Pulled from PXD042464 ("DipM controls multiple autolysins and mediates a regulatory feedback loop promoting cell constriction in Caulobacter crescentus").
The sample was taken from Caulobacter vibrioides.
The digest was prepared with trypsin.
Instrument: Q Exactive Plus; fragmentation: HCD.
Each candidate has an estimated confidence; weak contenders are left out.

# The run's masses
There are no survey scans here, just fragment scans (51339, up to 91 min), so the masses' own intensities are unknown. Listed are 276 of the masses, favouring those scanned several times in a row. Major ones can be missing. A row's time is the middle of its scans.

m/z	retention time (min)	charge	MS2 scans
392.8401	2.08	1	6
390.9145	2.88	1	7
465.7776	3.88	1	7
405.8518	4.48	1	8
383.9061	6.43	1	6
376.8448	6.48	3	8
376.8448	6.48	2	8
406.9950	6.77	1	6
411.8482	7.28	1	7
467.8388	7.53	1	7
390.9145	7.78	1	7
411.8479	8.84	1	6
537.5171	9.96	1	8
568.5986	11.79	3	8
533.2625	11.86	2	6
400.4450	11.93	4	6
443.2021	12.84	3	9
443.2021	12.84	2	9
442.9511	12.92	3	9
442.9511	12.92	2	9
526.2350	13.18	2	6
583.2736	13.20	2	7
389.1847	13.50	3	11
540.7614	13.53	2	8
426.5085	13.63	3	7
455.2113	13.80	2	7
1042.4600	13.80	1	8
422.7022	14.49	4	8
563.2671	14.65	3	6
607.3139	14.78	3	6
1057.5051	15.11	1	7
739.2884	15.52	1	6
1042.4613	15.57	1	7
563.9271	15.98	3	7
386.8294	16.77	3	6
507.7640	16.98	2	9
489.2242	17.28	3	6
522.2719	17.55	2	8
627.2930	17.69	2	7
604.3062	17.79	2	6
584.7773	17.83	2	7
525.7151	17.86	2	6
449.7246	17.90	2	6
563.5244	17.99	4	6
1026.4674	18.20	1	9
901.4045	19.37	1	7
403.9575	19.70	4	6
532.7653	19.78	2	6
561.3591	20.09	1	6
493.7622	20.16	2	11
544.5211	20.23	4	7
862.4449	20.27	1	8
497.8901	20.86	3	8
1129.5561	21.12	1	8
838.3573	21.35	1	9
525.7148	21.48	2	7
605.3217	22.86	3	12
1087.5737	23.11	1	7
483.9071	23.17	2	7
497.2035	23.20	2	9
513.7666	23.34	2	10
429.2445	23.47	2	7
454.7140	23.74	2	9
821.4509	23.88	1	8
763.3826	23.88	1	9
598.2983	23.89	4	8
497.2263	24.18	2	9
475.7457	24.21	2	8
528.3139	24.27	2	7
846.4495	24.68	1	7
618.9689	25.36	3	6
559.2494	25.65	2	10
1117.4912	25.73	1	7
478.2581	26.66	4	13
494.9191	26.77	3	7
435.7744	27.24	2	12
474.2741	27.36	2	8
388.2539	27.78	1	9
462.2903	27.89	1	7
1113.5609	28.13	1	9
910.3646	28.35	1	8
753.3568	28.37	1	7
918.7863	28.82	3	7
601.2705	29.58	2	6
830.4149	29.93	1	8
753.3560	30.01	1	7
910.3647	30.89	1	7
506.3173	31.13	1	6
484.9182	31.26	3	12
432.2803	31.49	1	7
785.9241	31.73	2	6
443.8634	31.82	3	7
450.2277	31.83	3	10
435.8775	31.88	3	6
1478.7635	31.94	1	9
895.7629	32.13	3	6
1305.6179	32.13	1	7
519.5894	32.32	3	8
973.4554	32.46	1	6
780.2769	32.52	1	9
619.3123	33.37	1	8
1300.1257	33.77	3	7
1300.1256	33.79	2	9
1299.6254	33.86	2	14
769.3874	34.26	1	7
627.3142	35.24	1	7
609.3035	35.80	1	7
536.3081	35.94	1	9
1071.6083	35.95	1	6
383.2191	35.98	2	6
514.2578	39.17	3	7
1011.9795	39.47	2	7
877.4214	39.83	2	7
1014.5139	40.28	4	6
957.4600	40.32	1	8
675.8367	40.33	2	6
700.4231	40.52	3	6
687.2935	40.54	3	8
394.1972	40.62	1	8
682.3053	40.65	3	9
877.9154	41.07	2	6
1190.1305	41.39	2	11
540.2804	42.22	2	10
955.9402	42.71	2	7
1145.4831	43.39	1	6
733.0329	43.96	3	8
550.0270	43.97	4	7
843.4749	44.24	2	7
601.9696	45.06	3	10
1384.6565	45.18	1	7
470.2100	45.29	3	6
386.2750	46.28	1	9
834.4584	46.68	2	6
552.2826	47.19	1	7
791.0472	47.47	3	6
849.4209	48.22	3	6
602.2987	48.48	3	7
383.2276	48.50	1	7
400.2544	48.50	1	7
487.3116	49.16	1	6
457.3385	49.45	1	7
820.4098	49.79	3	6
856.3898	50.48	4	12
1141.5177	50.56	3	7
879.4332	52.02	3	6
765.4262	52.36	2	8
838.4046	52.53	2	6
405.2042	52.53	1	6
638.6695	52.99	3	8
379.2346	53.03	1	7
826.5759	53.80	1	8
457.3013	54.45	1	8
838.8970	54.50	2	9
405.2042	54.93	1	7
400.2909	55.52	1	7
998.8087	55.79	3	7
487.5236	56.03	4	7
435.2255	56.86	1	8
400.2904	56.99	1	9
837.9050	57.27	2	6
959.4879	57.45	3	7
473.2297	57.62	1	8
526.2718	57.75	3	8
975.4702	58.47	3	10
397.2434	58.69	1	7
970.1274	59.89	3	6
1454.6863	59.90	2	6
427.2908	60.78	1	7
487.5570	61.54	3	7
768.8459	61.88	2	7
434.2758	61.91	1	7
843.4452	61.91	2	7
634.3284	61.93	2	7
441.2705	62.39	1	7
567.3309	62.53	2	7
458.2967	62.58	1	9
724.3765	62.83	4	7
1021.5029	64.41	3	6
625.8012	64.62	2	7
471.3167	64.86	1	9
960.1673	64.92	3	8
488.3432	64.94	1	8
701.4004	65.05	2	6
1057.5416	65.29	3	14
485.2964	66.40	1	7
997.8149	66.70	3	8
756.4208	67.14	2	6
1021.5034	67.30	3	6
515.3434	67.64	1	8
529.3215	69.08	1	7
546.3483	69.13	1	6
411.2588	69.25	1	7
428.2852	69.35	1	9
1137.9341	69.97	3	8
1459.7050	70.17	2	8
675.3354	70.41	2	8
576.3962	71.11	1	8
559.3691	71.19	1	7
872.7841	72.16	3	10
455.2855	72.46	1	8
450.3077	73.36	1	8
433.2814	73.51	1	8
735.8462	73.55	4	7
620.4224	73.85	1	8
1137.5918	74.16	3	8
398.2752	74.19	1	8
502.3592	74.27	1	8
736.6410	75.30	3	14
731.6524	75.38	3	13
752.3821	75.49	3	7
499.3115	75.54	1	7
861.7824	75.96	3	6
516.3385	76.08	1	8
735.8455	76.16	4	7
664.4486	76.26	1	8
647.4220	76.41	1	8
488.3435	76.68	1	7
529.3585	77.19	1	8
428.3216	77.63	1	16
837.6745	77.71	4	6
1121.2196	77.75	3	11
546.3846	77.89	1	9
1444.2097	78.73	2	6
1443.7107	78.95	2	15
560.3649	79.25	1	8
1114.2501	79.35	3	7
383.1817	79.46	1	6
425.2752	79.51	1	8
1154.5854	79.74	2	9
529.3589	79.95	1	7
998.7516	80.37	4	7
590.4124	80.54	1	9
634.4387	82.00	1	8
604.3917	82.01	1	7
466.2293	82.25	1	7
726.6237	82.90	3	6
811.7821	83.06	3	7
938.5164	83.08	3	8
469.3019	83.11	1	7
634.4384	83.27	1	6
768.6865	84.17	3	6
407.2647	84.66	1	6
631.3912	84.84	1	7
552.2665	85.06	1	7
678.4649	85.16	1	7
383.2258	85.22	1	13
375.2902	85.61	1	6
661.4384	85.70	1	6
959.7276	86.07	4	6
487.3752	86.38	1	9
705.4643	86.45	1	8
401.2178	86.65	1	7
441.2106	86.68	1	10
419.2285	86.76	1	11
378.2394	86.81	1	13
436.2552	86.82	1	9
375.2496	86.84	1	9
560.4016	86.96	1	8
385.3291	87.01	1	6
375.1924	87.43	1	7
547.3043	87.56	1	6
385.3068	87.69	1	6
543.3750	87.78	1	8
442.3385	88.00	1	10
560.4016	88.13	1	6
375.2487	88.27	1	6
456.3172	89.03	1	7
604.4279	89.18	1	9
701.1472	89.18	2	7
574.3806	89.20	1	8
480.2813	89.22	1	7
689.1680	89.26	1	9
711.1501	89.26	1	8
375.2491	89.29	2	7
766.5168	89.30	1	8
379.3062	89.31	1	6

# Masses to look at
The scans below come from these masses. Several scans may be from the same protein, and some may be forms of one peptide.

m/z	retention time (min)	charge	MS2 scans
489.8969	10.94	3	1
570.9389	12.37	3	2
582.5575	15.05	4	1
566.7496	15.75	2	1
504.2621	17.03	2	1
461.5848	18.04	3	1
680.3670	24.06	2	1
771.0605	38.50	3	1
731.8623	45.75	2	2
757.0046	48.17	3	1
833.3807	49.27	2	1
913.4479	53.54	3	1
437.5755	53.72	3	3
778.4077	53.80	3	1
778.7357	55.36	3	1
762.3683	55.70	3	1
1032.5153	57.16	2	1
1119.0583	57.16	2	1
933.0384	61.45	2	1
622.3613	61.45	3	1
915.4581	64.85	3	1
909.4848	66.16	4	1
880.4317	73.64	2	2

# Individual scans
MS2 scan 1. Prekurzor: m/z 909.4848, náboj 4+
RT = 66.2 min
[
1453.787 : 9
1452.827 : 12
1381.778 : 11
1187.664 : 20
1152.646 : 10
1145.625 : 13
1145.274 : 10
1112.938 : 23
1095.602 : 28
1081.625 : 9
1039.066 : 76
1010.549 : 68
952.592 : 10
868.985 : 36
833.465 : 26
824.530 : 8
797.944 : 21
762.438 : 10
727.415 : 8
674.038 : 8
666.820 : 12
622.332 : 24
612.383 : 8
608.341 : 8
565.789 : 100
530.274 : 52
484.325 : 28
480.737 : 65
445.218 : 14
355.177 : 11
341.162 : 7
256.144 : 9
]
What each peak is: 484.325 is y4; 612.383 is y5 +Q; 824.530 is y7 +IV; 952.592 is y9 +GA; 1081.625 is y10 +E; 1381.778 is y13 +GDK; 1452.827 is y14 +A; 762.438 is y15++ +A; 797.944 is y16++ +A; 833.465 is y17++ +A; 868.985 is y18++ +A; 1010.549 is y20++ +PW; 674.038 is y20+++; 1039.066 is y21++ +G; 1095.602 is y22++ +L; 1187.664 is y24++ +AL; 666.820 is b13++; 341.162 is int(GPW); 355.177 is int(PWA)
Peptide candidates:
- SDPPGFPHQQAVALLGPWAAAAAGDKEGAIVQPVLR	high, 90%
From: Tetratricopeptide repeat family protein (CCNA_01396, A0A0H3C996)

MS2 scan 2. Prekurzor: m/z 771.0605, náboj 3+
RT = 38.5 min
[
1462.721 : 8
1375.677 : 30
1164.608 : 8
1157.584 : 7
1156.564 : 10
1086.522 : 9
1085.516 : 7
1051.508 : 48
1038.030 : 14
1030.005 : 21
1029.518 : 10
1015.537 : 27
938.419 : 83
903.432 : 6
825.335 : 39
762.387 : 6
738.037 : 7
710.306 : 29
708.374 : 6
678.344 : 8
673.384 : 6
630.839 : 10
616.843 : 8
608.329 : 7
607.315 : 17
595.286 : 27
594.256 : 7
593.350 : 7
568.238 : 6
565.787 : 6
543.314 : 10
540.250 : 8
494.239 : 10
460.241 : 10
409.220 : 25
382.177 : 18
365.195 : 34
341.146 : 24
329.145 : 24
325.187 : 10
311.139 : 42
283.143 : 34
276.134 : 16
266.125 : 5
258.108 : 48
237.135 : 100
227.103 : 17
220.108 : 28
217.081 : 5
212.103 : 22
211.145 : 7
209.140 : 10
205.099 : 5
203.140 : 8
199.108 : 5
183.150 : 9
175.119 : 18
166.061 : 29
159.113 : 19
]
What each peak is: 175.119 is y1 +R; 409.220 is y3 +FS; 595.286 is y5 +AD; 710.306 is y6 +D; 825.335 is y7 +D; 938.419 is y8 +L; 1051.508 is y9 +I; 1164.608 is y10 +I; 1375.677 is y12 +PN; 1462.721 is y13 +S; 1038.030 is y19++; 738.037 is y20+++ +H; 237.135 is b2 +VH; 365.195 is b3 +Q; 494.239 is b4 +E; 607.315 is b5 +L; 630.839 is b12++; 1029.518 is y19-NH3++; 460.241 is b9-NH3++; 1015.537 is b10-H2O; 565.787 is b11-NH3++; 209.140 is a2; 212.103 is int(PN); 258.108 is int(QE); 266.125 is int(HQ); 325.187 is int(PNI)
Peptide candidates:
- VHQELGGKSPNIILDDADFSR	very high, 99%
From: Aldehyde dehydrogenase (CCNA_00424, A0A0H3C6U9)

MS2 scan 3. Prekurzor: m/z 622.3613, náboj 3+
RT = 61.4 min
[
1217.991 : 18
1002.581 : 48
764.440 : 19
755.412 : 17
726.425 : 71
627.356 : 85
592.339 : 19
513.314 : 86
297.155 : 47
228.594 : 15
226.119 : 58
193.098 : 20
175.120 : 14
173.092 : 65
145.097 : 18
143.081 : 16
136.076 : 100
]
What each peak is: 175.120 is y1 +R; 513.314 is y5; 627.356 is y6 +N; 726.425 is y7 +V; 1002.581 is y9 +YL; 173.092 is b2 +TA; 764.440 is b8; 592.339 is y11-NH3++; 145.097 is a2; 226.119 is int(PQ); 297.155 is int(PQA); 136.076 is imm Y
Peptide candidates:
- TAVPQAPVVYLVNPGLAR	high, 90%
From: Uncharacterized protein (CCNA_02781, A0A0H3CBG1)

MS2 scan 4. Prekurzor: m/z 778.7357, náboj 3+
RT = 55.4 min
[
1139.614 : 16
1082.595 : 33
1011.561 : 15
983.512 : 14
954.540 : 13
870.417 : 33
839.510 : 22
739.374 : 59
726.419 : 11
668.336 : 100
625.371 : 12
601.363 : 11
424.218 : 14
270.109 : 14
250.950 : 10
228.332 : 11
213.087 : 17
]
What each peak is: 424.218 is y4; 668.336 is y6 +PF; 739.374 is y7 +A; 870.417 is y8 +M; 983.512 is y9 +L; 625.371 is b6; 726.419 is b7 +T; 839.510 is b8 +L; 954.540 is b9 +N(deam); 1011.561 is b10 +G; 1082.595 is b11 +A; 1139.614 is b12 +G; 213.087 is int(PD); 270.109 is int(GPD)
Peptide candidates:
- LRAGQVTLN(deam)GAGPDLMAPFGGYK	very high, 99%
From: Aldehyde dehydrogenase (CCNA_00424, A0A0H3C6U9)

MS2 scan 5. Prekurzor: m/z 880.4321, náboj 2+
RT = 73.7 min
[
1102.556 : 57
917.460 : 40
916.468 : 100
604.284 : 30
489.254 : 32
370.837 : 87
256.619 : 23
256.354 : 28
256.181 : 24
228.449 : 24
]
What each peak is: 489.254 is y3 +QWR; 604.284 is y4 +D; 916.468 is y7 +AQI; 1102.556 is y8 +W
Peptide candidates:
- AALTDWWAQIDQWR	high, 90%
From: Acetolactate synthase (CCNA_02185, A0A0H3CA17)

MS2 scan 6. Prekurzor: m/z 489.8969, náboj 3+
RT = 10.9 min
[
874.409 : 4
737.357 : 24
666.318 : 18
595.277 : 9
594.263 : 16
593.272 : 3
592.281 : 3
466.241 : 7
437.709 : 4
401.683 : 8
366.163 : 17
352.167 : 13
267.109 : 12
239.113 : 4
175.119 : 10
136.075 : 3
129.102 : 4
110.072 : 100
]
What each peak is: 175.119 is y1 +R; 466.241 is y4 +GYA; 595.277 is y5 +E; 666.318 is y6 +A; 737.357 is y7 +A; 874.409 is y8 +H; 437.709 is y8++; 267.109 is b2 +HE; 594.263 is b6; 366.163 is b7++ +H; 401.683 is b8++ +A; 592.281 is y12-H2O++; 239.113 is a2; 110.072 is imm H; 136.075 is imm Y
Peptide candidates:
- HEQGAAHAAEGYAR	very high, 99%
From: Acetolactate synthase (CCNA_02185, A0A0H3CA17)

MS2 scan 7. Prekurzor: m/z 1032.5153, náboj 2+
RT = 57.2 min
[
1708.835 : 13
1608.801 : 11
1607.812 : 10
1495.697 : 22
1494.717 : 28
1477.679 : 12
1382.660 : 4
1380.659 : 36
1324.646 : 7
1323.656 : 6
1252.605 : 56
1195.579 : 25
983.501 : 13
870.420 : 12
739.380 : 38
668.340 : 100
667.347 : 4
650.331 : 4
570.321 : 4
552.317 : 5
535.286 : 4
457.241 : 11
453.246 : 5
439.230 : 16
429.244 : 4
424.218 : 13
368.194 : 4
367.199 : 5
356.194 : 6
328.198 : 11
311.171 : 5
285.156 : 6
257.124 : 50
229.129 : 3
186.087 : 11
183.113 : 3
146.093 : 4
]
Against scan 4, this peptide measures about 270.17 Da lighter. Recurring here: scan 4's y4, y6, y7, y8 and y9.
What each peak is: 367.199 is y3 +GYK; 424.218 is y4 +G; 668.340 is y6 +PF; 739.380 is y7 +A; 870.420 is y8 +M; 983.501 is y9 +L; 1195.579 is y11 +PD; 1252.605 is y12 +G; 1323.656 is y13 +A; 1380.659 is y14 +G; 1494.717 is y15 +N; 1607.812 is y16 +L; 1708.835 is y17 +T; 257.124 is b3 +AGQ; 356.194 is b4 +V; 457.241 is b5 +T; 570.321 is b6 +L; 1477.679 is y15-NH3; 439.230 is b5-H2O; 552.317 is b6-H2O; 667.347 is b7-NH3; 229.129 is a3; 328.198 is a4; 429.244 is a5; 186.087 is int(GQ); 285.156 is int(GQV)
Peptide candidates:
- AGQVTLNGAGPDLMAPFGGYK	very high, 99%
From: Aldehyde dehydrogenase (CCNA_00424, A0A0H3C6U9)

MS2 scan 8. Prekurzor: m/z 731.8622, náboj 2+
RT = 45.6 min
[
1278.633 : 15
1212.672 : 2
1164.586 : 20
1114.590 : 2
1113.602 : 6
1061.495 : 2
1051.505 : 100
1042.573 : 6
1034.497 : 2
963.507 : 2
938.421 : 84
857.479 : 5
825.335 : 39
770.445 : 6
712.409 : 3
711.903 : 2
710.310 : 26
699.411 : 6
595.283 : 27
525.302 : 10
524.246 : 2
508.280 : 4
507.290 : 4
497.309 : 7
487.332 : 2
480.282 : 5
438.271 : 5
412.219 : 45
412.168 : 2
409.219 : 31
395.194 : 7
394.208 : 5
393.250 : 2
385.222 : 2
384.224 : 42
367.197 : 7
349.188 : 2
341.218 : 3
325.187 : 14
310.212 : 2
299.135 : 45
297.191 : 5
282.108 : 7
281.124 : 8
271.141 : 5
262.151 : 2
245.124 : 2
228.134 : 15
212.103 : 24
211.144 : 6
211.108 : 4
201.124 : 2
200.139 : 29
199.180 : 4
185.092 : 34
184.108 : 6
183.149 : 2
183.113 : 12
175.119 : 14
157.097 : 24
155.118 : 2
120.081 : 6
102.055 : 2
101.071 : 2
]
Relative to scan 2, the neutral mass is about 848.45 Da lighter. Shared peaks include that scan's y1, y3, y5, y6, y7, y8, y9 and y10.
What each peak is: 175.119 is y1 +R; 262.151 is y2 +S; 409.219 is y3 +F; 524.246 is y4 +D; 595.283 is y5 +A; 710.310 is y6 +D; 825.335 is y7 +D; 938.421 is y8 +L; 1051.505 is y9 +I; 1164.586 is y10 +I; 1278.633 is y11 +N; 185.092 is b2 +SP; 299.135 is b3 +N; 412.219 is b4 +I; 525.302 is b5 +I; 245.124 is y2-NH3; 281.124 is b3-H2O; 282.108 is b3-NH3; 394.208 is b4-H2O; 395.194 is b4-NH3; 507.290 is b5-H2O; 508.280 is b5-NH3; 157.097 is a2; 271.141 is a3; 384.224 is a4; 497.309 is a5; 184.108 is int(PN-CO); 212.103 is int(PN); 325.187 is int(PNI); 341.218 is int(NII); 438.271 is int(PNII); 120.081 is imm F
Peptide candidates:
- SPNIILDDADFSR	very high, 99%
From: Aldehyde dehydrogenase (CCNA_00424, A0A0H3C6U9)
Likely co-fragmented peptide: QVEVDSLPIVAGQSAPDIAKR (3+), giving 228.134 is b2; 487.332 is y4; 699.411 is y6; 857.479 is y8; 1113.602 is y11; 1212.672 is y12

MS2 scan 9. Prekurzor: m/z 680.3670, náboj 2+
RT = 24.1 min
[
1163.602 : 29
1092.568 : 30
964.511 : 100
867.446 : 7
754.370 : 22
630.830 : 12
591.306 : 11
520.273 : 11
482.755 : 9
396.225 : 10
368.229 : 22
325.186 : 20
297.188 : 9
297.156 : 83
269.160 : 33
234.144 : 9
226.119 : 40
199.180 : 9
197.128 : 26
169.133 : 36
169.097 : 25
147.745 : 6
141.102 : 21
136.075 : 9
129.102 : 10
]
What each peak is: 234.144 is y2 +SK; 520.273 is y5 +SAQ; 591.306 is y6 +A; 754.370 is y7 +Y; 867.446 is y8 +L; 964.511 is y9 +P; 482.755 is y9++; 1092.568 is y11 +GA; 1163.602 is y12 +A; 630.830 is y13++ +P; 197.128 is b2 +VP; 325.186 is b4 +AG; 396.225 is b5 +A; 129.102 is y1-H2O; 169.133 is a2; 368.229 is a5; 141.102 is int(PA-CO); 169.097 is int(PA); 226.119 is int(PAG); 297.156 is int(PAGA); 136.075 is imm Y
Peptide candidates:
- VPAGAPLYASAQSK	very high, 99%
From: Tetratricopeptide repeat family protein (CCNA_01396, A0A0H3C996)

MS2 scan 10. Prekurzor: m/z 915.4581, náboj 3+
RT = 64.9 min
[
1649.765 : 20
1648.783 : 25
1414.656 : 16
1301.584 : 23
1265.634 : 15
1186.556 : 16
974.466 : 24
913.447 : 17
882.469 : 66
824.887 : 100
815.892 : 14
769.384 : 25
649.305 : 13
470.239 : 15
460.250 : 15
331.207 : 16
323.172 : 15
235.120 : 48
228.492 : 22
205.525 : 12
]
What each peak is: 331.207 is y3 +GVR; 460.250 is y4 +E; 769.384 is y7 +PPD; 913.447 is y9 +GS; 1186.556 is y11 +WS; 1301.584 is y12 +D; 1414.656 is y13 +I; 1648.783 is y15 +PH; 824.887 is y15++; 974.466 is y18++ +LAD; 1265.634 is y24++; 815.892 is y15-H2O++; 235.120 is int(PH); 323.172 is int(PGPA); 470.239 is int(PGPAF)
Peptide candidates:
- ITPGPAFLLADPHIDWSGSPPDEGVR	high, 90%
From: Translocation and assembly module subunit TamA (CCNA_01675, A0A0H3C7Z3)

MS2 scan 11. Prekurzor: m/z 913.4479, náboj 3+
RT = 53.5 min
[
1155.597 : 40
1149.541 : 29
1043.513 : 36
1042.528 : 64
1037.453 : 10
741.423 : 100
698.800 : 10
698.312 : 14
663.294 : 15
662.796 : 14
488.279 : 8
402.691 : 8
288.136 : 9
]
What each peak is: 488.279 is y4; 741.423 is y7 +PGV; 1042.528 is y10 +GED; 1155.597 is y11 +L; 1037.453 is b10; 662.796 is b13-H2O++; 663.294 is b13-NH3++; 698.312 is b14-H2O++; 698.800 is b14-NH3++
Peptide candidates:
- DGNSKEAATYFGTAAVLGEDPGVIAER	low, 60%
- none of these	low, 40%
From: Tetratricopeptide repeat family protein (CCNA_01396, A0A0H3C996), if the peptide is right

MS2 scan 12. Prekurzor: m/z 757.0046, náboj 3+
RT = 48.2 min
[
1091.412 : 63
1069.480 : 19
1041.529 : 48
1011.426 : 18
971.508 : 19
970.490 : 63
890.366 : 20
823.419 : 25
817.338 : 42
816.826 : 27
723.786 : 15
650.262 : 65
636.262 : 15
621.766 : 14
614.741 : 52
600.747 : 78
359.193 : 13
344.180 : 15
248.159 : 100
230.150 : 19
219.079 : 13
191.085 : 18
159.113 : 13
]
What each peak is: 248.159 is y2 +TK; 823.419 is y7; 970.490 is y8 +F; 1041.529 is y9 +A; 1069.480 is y19++; 219.079 is b2 +MS; 1091.412 is b10; 614.741 is b11++ +H; 650.262 is b12++ +A; 723.786 is b13++ +F; 816.826 is b15++ +GE; 890.366 is b16++ +F; 1011.426 is b18++ +LE; 230.150 is y2-H2O; 359.193 is y3-H2O; 191.085 is a2; 344.180 is int(LET)
Peptide candidates:
- MSGN(deam)GREWGDHAFGEFLETK	moderate, 75%
- none of these	very low, 25%
From: Aldehyde dehydrogenase (CCNA_00424, A0A0H3C6U9), if the peptide is right

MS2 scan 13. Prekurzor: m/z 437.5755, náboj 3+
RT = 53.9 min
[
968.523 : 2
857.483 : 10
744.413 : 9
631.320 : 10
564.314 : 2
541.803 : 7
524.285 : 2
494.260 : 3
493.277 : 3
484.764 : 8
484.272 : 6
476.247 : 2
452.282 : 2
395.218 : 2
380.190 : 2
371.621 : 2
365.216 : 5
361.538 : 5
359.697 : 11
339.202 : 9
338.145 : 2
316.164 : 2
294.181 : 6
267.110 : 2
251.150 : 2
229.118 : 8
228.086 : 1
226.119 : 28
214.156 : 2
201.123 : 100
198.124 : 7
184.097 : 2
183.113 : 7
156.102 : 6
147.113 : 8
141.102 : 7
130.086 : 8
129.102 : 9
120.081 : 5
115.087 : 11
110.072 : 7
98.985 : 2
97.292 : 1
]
What each peak is: 147.113 is y1 +K; 294.181 is y2 +F; 365.216 is y3 +A; 183.113 is y3++; 494.260 is y4 +E; 631.320 is y5 +H; 316.164 is y5++; 857.483 is y7 +II; 493.277 is y8++ +Q; 541.803 is y9++ +P; 361.538 is y9+++; 229.118 is b2 +DL; 129.102 is y1-H2O; 130.086 is y1-NH3; 476.247 is y4-H2O; 968.523 is y8-NH3; 484.272 is y8-H2O++; 484.764 is y8-NH3++; 201.123 is a2; 198.124 is int(PQ-CO); 226.119 is int(PQ); 251.150 is int(IH); 267.110 is int(HE); 338.145 is int(HEA); 339.202 is int(LPQ); 380.190 is int(IHE); 110.072 is imm H; 120.081 is imm F
Peptide candidates:
- DLPQIIHEAFK	very high, 99%
From: Acetolactate synthase (CCNA_02185, A0A0H3CA17)

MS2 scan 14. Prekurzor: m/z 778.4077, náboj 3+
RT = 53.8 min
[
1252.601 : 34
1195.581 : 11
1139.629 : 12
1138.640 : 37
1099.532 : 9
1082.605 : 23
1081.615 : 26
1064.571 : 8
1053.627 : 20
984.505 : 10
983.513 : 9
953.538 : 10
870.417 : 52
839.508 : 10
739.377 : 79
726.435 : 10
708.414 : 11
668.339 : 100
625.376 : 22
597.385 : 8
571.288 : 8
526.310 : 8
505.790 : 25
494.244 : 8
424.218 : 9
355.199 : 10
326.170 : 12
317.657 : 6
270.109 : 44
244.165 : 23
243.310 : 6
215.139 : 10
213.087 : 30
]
Relative to scan 4, this peptide measures about 0.98 Da lighter. Shared peaks include scan 4's b6, b8, y4, y6, y7 and y8. Shifted by that mass: scan 4's b11 to 1081.615, b12 to 1138.640.
What each peak is: 424.218 is y4; 571.288 is y5 +F; 668.339 is y6 +P; 739.377 is y7 +A; 870.417 is y8 +M; 1195.581 is y11 +PDL; 1252.601 is y12 +G; 526.310 is b5; 625.376 is b6 +V; 839.508 is b8 +TL; 505.790 is b10++ +NG; 1081.615 is b11 +A; 1138.640 is b12 +G; 708.414 is b7-H2O; 355.199 is b7-NH3++; 597.385 is a6; 213.087 is int(PD); 215.139 is int(TL); 270.109 is int(GPD); 326.170 is int(PDL)
Peptide candidates:
- LRAGQVTLNGAGPDLMAPFGGYK	very high, 99%
From: Aldehyde dehydrogenase (CCNA_00424, A0A0H3C6U9)

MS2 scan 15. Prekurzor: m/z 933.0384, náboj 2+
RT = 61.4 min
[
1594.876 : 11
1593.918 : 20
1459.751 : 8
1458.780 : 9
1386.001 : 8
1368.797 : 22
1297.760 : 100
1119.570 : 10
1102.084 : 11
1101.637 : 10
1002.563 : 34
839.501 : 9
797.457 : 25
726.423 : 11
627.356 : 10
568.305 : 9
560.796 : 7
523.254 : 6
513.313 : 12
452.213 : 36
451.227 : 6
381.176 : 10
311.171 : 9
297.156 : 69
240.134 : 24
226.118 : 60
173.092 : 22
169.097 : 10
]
Same neutral mass as scan 3, in a different charge state and at about the same time. Recurring here: scan 3's b2, y5, y6, y7 and y9.
What each peak is: 513.313 is y5; 627.356 is y6 +N; 726.423 is y7 +V; 839.501 is y8 +L; 1002.563 is y9 +Y; 1101.637 is y10 +V; 1297.760 is y12 +PV; 1368.797 is y13 +A; 1593.918 is y15 +PQ; 797.457 is y15++; 173.092 is b2 +TA; 568.305 is b6; 169.097 is int(AP); 226.118 is int(PQ); 297.156 is int(PQA); 311.171 is int(VNP)
Peptide candidates:
- TAVPQAPVVYLVNPGLAR	very high, 99%
From: Uncharacterized protein (CCNA_02781, A0A0H3CBG1)

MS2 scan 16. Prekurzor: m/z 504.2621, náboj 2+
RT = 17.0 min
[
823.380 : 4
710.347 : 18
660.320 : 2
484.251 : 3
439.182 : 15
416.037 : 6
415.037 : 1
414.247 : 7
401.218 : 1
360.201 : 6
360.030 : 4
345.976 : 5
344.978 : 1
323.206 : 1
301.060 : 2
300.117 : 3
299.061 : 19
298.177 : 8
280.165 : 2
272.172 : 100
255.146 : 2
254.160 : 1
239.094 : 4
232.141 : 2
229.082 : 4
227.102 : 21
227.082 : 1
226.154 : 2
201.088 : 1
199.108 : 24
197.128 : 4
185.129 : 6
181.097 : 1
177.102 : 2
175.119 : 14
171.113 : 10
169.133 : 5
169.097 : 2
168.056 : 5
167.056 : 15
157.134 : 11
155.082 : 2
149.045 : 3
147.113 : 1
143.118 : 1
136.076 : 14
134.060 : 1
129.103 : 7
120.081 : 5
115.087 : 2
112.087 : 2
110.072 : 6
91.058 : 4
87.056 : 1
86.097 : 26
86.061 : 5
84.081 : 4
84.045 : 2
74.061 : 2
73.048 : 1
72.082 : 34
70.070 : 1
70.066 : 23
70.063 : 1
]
What each peak is: 175.119 is y1 +R; 272.172 is y2 +P; 484.251 is y4 +PD; 710.347 is y6 +PE; 199.108 is b2 +TP; 298.177 is b3 +V; 254.160 is y2-H2O; 255.146 is y2-NH3; 181.097 is b2-H2O; 280.165 is b3-H2O; 74.061 is a1; 171.113 is a2; 169.133 is int(PV-CO); 197.128 is int(PV); 227.102 is int(PE); 439.182 is int(PEPD); 70.066 is imm P; 72.082 is imm V; 84.045 is imm E-H2O; 112.087 is imm R-NH3
Peptide candidates:
- TPVPEPDPR	very high, 99%
From: Glutathione hydrolase proenzyme (CCNA_00103, A0A0H3C2R7)

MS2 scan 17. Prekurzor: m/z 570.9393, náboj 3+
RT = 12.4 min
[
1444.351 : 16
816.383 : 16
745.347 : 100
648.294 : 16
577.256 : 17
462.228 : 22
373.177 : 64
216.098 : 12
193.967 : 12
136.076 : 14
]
What each peak is: 462.228 is y4; 577.256 is y5 +D; 648.294 is y6 +A; 745.347 is y7 +P; 373.177 is y7++; 816.383 is y8 +A; 216.098 is int(SQ)
Peptide candidates:
- AHQTIESQAPADTADR	high, 90%
From: Acetolactate synthase (CCNA_02185, A0A0H3CA17)

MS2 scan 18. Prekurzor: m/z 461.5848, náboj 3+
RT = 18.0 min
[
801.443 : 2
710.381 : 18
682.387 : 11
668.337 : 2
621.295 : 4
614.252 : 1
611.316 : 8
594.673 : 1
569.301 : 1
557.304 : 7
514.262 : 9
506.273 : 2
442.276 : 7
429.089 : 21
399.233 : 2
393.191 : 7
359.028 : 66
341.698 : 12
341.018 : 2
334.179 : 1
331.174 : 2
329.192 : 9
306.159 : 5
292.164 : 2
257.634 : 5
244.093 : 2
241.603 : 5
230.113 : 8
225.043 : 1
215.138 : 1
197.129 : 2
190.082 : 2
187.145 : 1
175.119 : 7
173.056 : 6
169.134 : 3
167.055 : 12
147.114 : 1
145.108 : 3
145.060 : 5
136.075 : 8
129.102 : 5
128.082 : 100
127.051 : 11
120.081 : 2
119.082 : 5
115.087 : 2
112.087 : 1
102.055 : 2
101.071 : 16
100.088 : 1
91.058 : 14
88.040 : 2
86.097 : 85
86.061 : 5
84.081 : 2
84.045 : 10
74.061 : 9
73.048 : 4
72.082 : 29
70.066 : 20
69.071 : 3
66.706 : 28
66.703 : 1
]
What each peak is: no ion series assigned
Peptide candidates: unidentified

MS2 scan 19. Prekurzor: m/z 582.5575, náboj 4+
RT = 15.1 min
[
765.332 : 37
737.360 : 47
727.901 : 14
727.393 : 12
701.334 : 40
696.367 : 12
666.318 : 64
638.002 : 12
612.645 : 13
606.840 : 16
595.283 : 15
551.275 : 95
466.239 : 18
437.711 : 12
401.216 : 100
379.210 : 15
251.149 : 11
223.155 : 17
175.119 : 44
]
Relative to scan 6, this peptide measures about 859.53 Da heavier. Recurring here: scan 6's y1, y4, y5, y6, y7 and y8++.
What each peak is: 175.119 is y1 +R; 466.239 is y4 +GYA; 595.283 is y5 +E; 666.318 is y6 +A; 737.360 is y7 +A; 437.711 is y8++ +H; 612.645 is y17+++; 379.210 is b3 +LQH; 727.393 is b13++; 223.155 is int(HI-CO); 251.149 is int(HI); 727.901 is b13++ M+1
Peptide candidates:
- LQHILVRHEQGAAHAAEGYAR	high, 90%
From: Acetolactate synthase (CCNA_02185, A0A0H3CA17)

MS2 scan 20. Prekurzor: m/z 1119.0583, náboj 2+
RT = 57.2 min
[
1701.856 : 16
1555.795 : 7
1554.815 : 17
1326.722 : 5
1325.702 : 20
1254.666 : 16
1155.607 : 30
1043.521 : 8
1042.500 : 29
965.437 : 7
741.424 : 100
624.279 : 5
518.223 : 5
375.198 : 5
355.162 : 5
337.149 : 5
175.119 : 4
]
What each peak is: 175.119 is y1 +R; 375.198 is y3 +AE; 741.424 is y7; 1042.500 is y10 +GED; 1155.607 is y11 +L; 1254.666 is y12 +V; 1325.702 is y13 +A; 1554.815 is y16 +GTA; 1701.856 is y17 +F; 355.162 is b4-H2O; 518.223 is b5-H2O; 965.437 is b10-H2O
Peptide candidates:
- EAATYFGTAAVLGEDPGVIAER	high, 90%
From: Tetratricopeptide repeat family protein (CCNA_01396, A0A0H3C996)

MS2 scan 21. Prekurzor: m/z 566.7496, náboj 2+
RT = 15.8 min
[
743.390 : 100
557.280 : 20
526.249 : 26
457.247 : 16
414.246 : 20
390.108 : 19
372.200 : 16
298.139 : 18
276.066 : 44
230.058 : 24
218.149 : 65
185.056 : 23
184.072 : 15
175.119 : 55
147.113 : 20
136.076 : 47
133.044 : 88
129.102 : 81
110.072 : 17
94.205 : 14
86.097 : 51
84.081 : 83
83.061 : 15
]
What each peak is: 147.113 is y1 +K; 218.149 is y2 +A; 743.390 is y7; 372.200 is y7++; 276.066 is b2 +C(cam)D; 390.108 is b3 +N; 129.102 is y1-H2O; 133.044 is a1; 298.139 is int(PAE); 526.249 is int(PAELD); 84.081 is imm K-NH3; 86.097 is imm L/I
Peptide candidates:
- C(cam)DNPAELDAK	high, 90%
From: Acetolactate synthase (CCNA_02185, A0A0H3CA17)

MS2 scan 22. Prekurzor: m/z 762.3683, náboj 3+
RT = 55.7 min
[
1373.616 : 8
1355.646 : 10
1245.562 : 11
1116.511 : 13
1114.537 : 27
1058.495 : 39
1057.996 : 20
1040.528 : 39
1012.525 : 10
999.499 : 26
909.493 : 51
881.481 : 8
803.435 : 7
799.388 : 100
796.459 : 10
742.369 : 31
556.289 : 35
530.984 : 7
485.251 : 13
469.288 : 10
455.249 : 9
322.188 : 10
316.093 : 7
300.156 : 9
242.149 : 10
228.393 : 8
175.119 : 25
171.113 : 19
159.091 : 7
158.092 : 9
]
What each peak is: 175.119 is y1 +R; 322.188 is y2 +F; 485.251 is y3 +Y; 556.289 is y4 +A; 742.369 is y5 +W; 799.388 is y6 +G; 999.499 is y8 +SL; 1114.537 is y9 +D; 1245.562 is y10 +M; 1057.996 is y19++; 171.113 is b2 +AV; 242.149 is b3 +A; 469.288 is b5 +AR; 909.493 is b10; 455.249 is b10++; 1040.528 is b11 +M; 1373.616 is b14 +MDS; 158.092 is y1-NH3; 159.091 is imm W; 1058.495 is y19++ M+1
Peptide candidates:
- AVAARPQSGAMMDSLGWAYFR	very high, 99%
From: Tetratricopeptide repeat family protein (CCNA_01396, A0A0H3C996)

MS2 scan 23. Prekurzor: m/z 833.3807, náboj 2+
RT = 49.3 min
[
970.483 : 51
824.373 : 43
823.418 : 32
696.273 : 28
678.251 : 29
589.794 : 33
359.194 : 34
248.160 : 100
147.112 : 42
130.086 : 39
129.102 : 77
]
What each peak is: 147.112 is y1 +K; 248.160 is y2 +T; 823.418 is y7; 970.483 is y8 +F; 589.794 is y10++ +HA; 696.273 is b6; 129.102 is y1-H2O; 130.086 is y1-NH3; 359.194 is y3-H2O; 824.373 is p-H2O++
Peptide candidates:
- EWGDHAFGEFLETK	high, 90%
From: Aldehyde dehydrogenase (CCNA_00424, A0A0H3C6U9)

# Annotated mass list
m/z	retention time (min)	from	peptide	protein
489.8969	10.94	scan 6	HEQGAAHAAEGYAR	Acetolactate synthase (A0A0H3CA17)
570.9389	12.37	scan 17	AHQTIESQAPADTADR	Acetolactate synthase (A0A0H3CA17)
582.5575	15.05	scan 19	LQHILVRHEQGAAHAAEGYAR	Acetolactate synthase (A0A0H3CA17)
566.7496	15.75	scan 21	C(cam)DNPAELDAK	Acetolactate synthase (A0A0H3CA17)
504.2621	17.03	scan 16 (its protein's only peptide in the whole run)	TPVPEPDPR	Glutathione hydrolase proenzyme (A0A0H3C2R7) (rests on one peptide)
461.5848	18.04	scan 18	not assigned	-
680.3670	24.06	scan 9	VPAGAPLYASAQSK	Tetratricopeptide repeat family protein (A0A0H3C996)
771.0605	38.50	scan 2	VHQELGGKSPNIILDDADFSR	Aldehyde dehydrogenase (A0A0H3C6U9)
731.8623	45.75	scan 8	SPNIILDDADFSR	Aldehyde dehydrogenase (A0A0H3C6U9)
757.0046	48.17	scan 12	MSGN(deam)GREWGDHAFGEFLETK (uncertain)	Aldehyde dehydrogenase (A0A0H3C6U9), if the peptide is right
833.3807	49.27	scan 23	EWGDHAFGEFLETK	Aldehyde dehydrogenase (A0A0H3C6U9)
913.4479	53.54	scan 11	DGNSKEAATYFGTAAVLGEDPGVIAER (uncertain)	Tetratricopeptide repeat family protein (A0A0H3C996), if the peptide is right
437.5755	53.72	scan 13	DLPQIIHEAFK	Acetolactate synthase (A0A0H3CA17)
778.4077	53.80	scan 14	LRAGQVTLNGAGPDLMAPFGGYK	Aldehyde dehydrogenase (A0A0H3C6U9)
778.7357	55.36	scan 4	LRAGQVTLN(deam)GAGPDLMAPFGGYK	Aldehyde dehydrogenase (A0A0H3C6U9)
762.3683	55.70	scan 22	AVAARPQSGAMMDSLGWAYFR	Tetratricopeptide repeat family protein (A0A0H3C996)
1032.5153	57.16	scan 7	AGQVTLNGAGPDLMAPFGGYK	Aldehyde dehydrogenase (A0A0H3C6U9)
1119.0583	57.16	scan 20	EAATYFGTAAVLGEDPGVIAER	Tetratricopeptide repeat family protein (A0A0H3C996)
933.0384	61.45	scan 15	TAVPQAPVVYLVNPGLAR	Uncharacterized protein (A0A0H3CBG1)
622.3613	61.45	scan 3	TAVPQAPVVYLVNPGLAR	Uncharacterized protein (A0A0H3CBG1)
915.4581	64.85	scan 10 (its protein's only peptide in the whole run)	ITPGPAFLLADPHIDWSGSPPDEGVR	Translocation and assembly module subunit TamA (A0A0H3C7Z3) (rests on one peptide)
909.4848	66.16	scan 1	SDPPGFPHQQAVALLGPWAAAAAGDKEGAIVQPVLR	Tetratricopeptide repeat family protein (A0A0H3C996)
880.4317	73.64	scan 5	AALTDWWAQIDQWR	Acetolactate synthase (A0A0H3CA17)

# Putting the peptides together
- Scans 1, 9, 20 and 22: 4 peptides of Tetratricopeptide repeat family protein (CCNA_01396, A0A0H3C996). These scans cover residues 62-83, 138-173, 334-347 and 473-493 of its 576 residues. Scan 11 may belong here too.
- Scans 2, 4, 7, 8, 14 and 23: 5 peptides of Aldehyde dehydrogenase (CCNA_00424, A0A0H3C6U9). These scans cover residues 242-262, 425-447 and 454-467 of its 479 residues. Scan 12 may belong here too.
- Scans 5, 6, 13, 17, 19 and 21: 6 peptides of Acetolactate synthase (CCNA_02185, A0A0H3CA17). These scans cover residues 3-18, 59-79, 153-163, 362-375 and 536-545 of its 601 residues.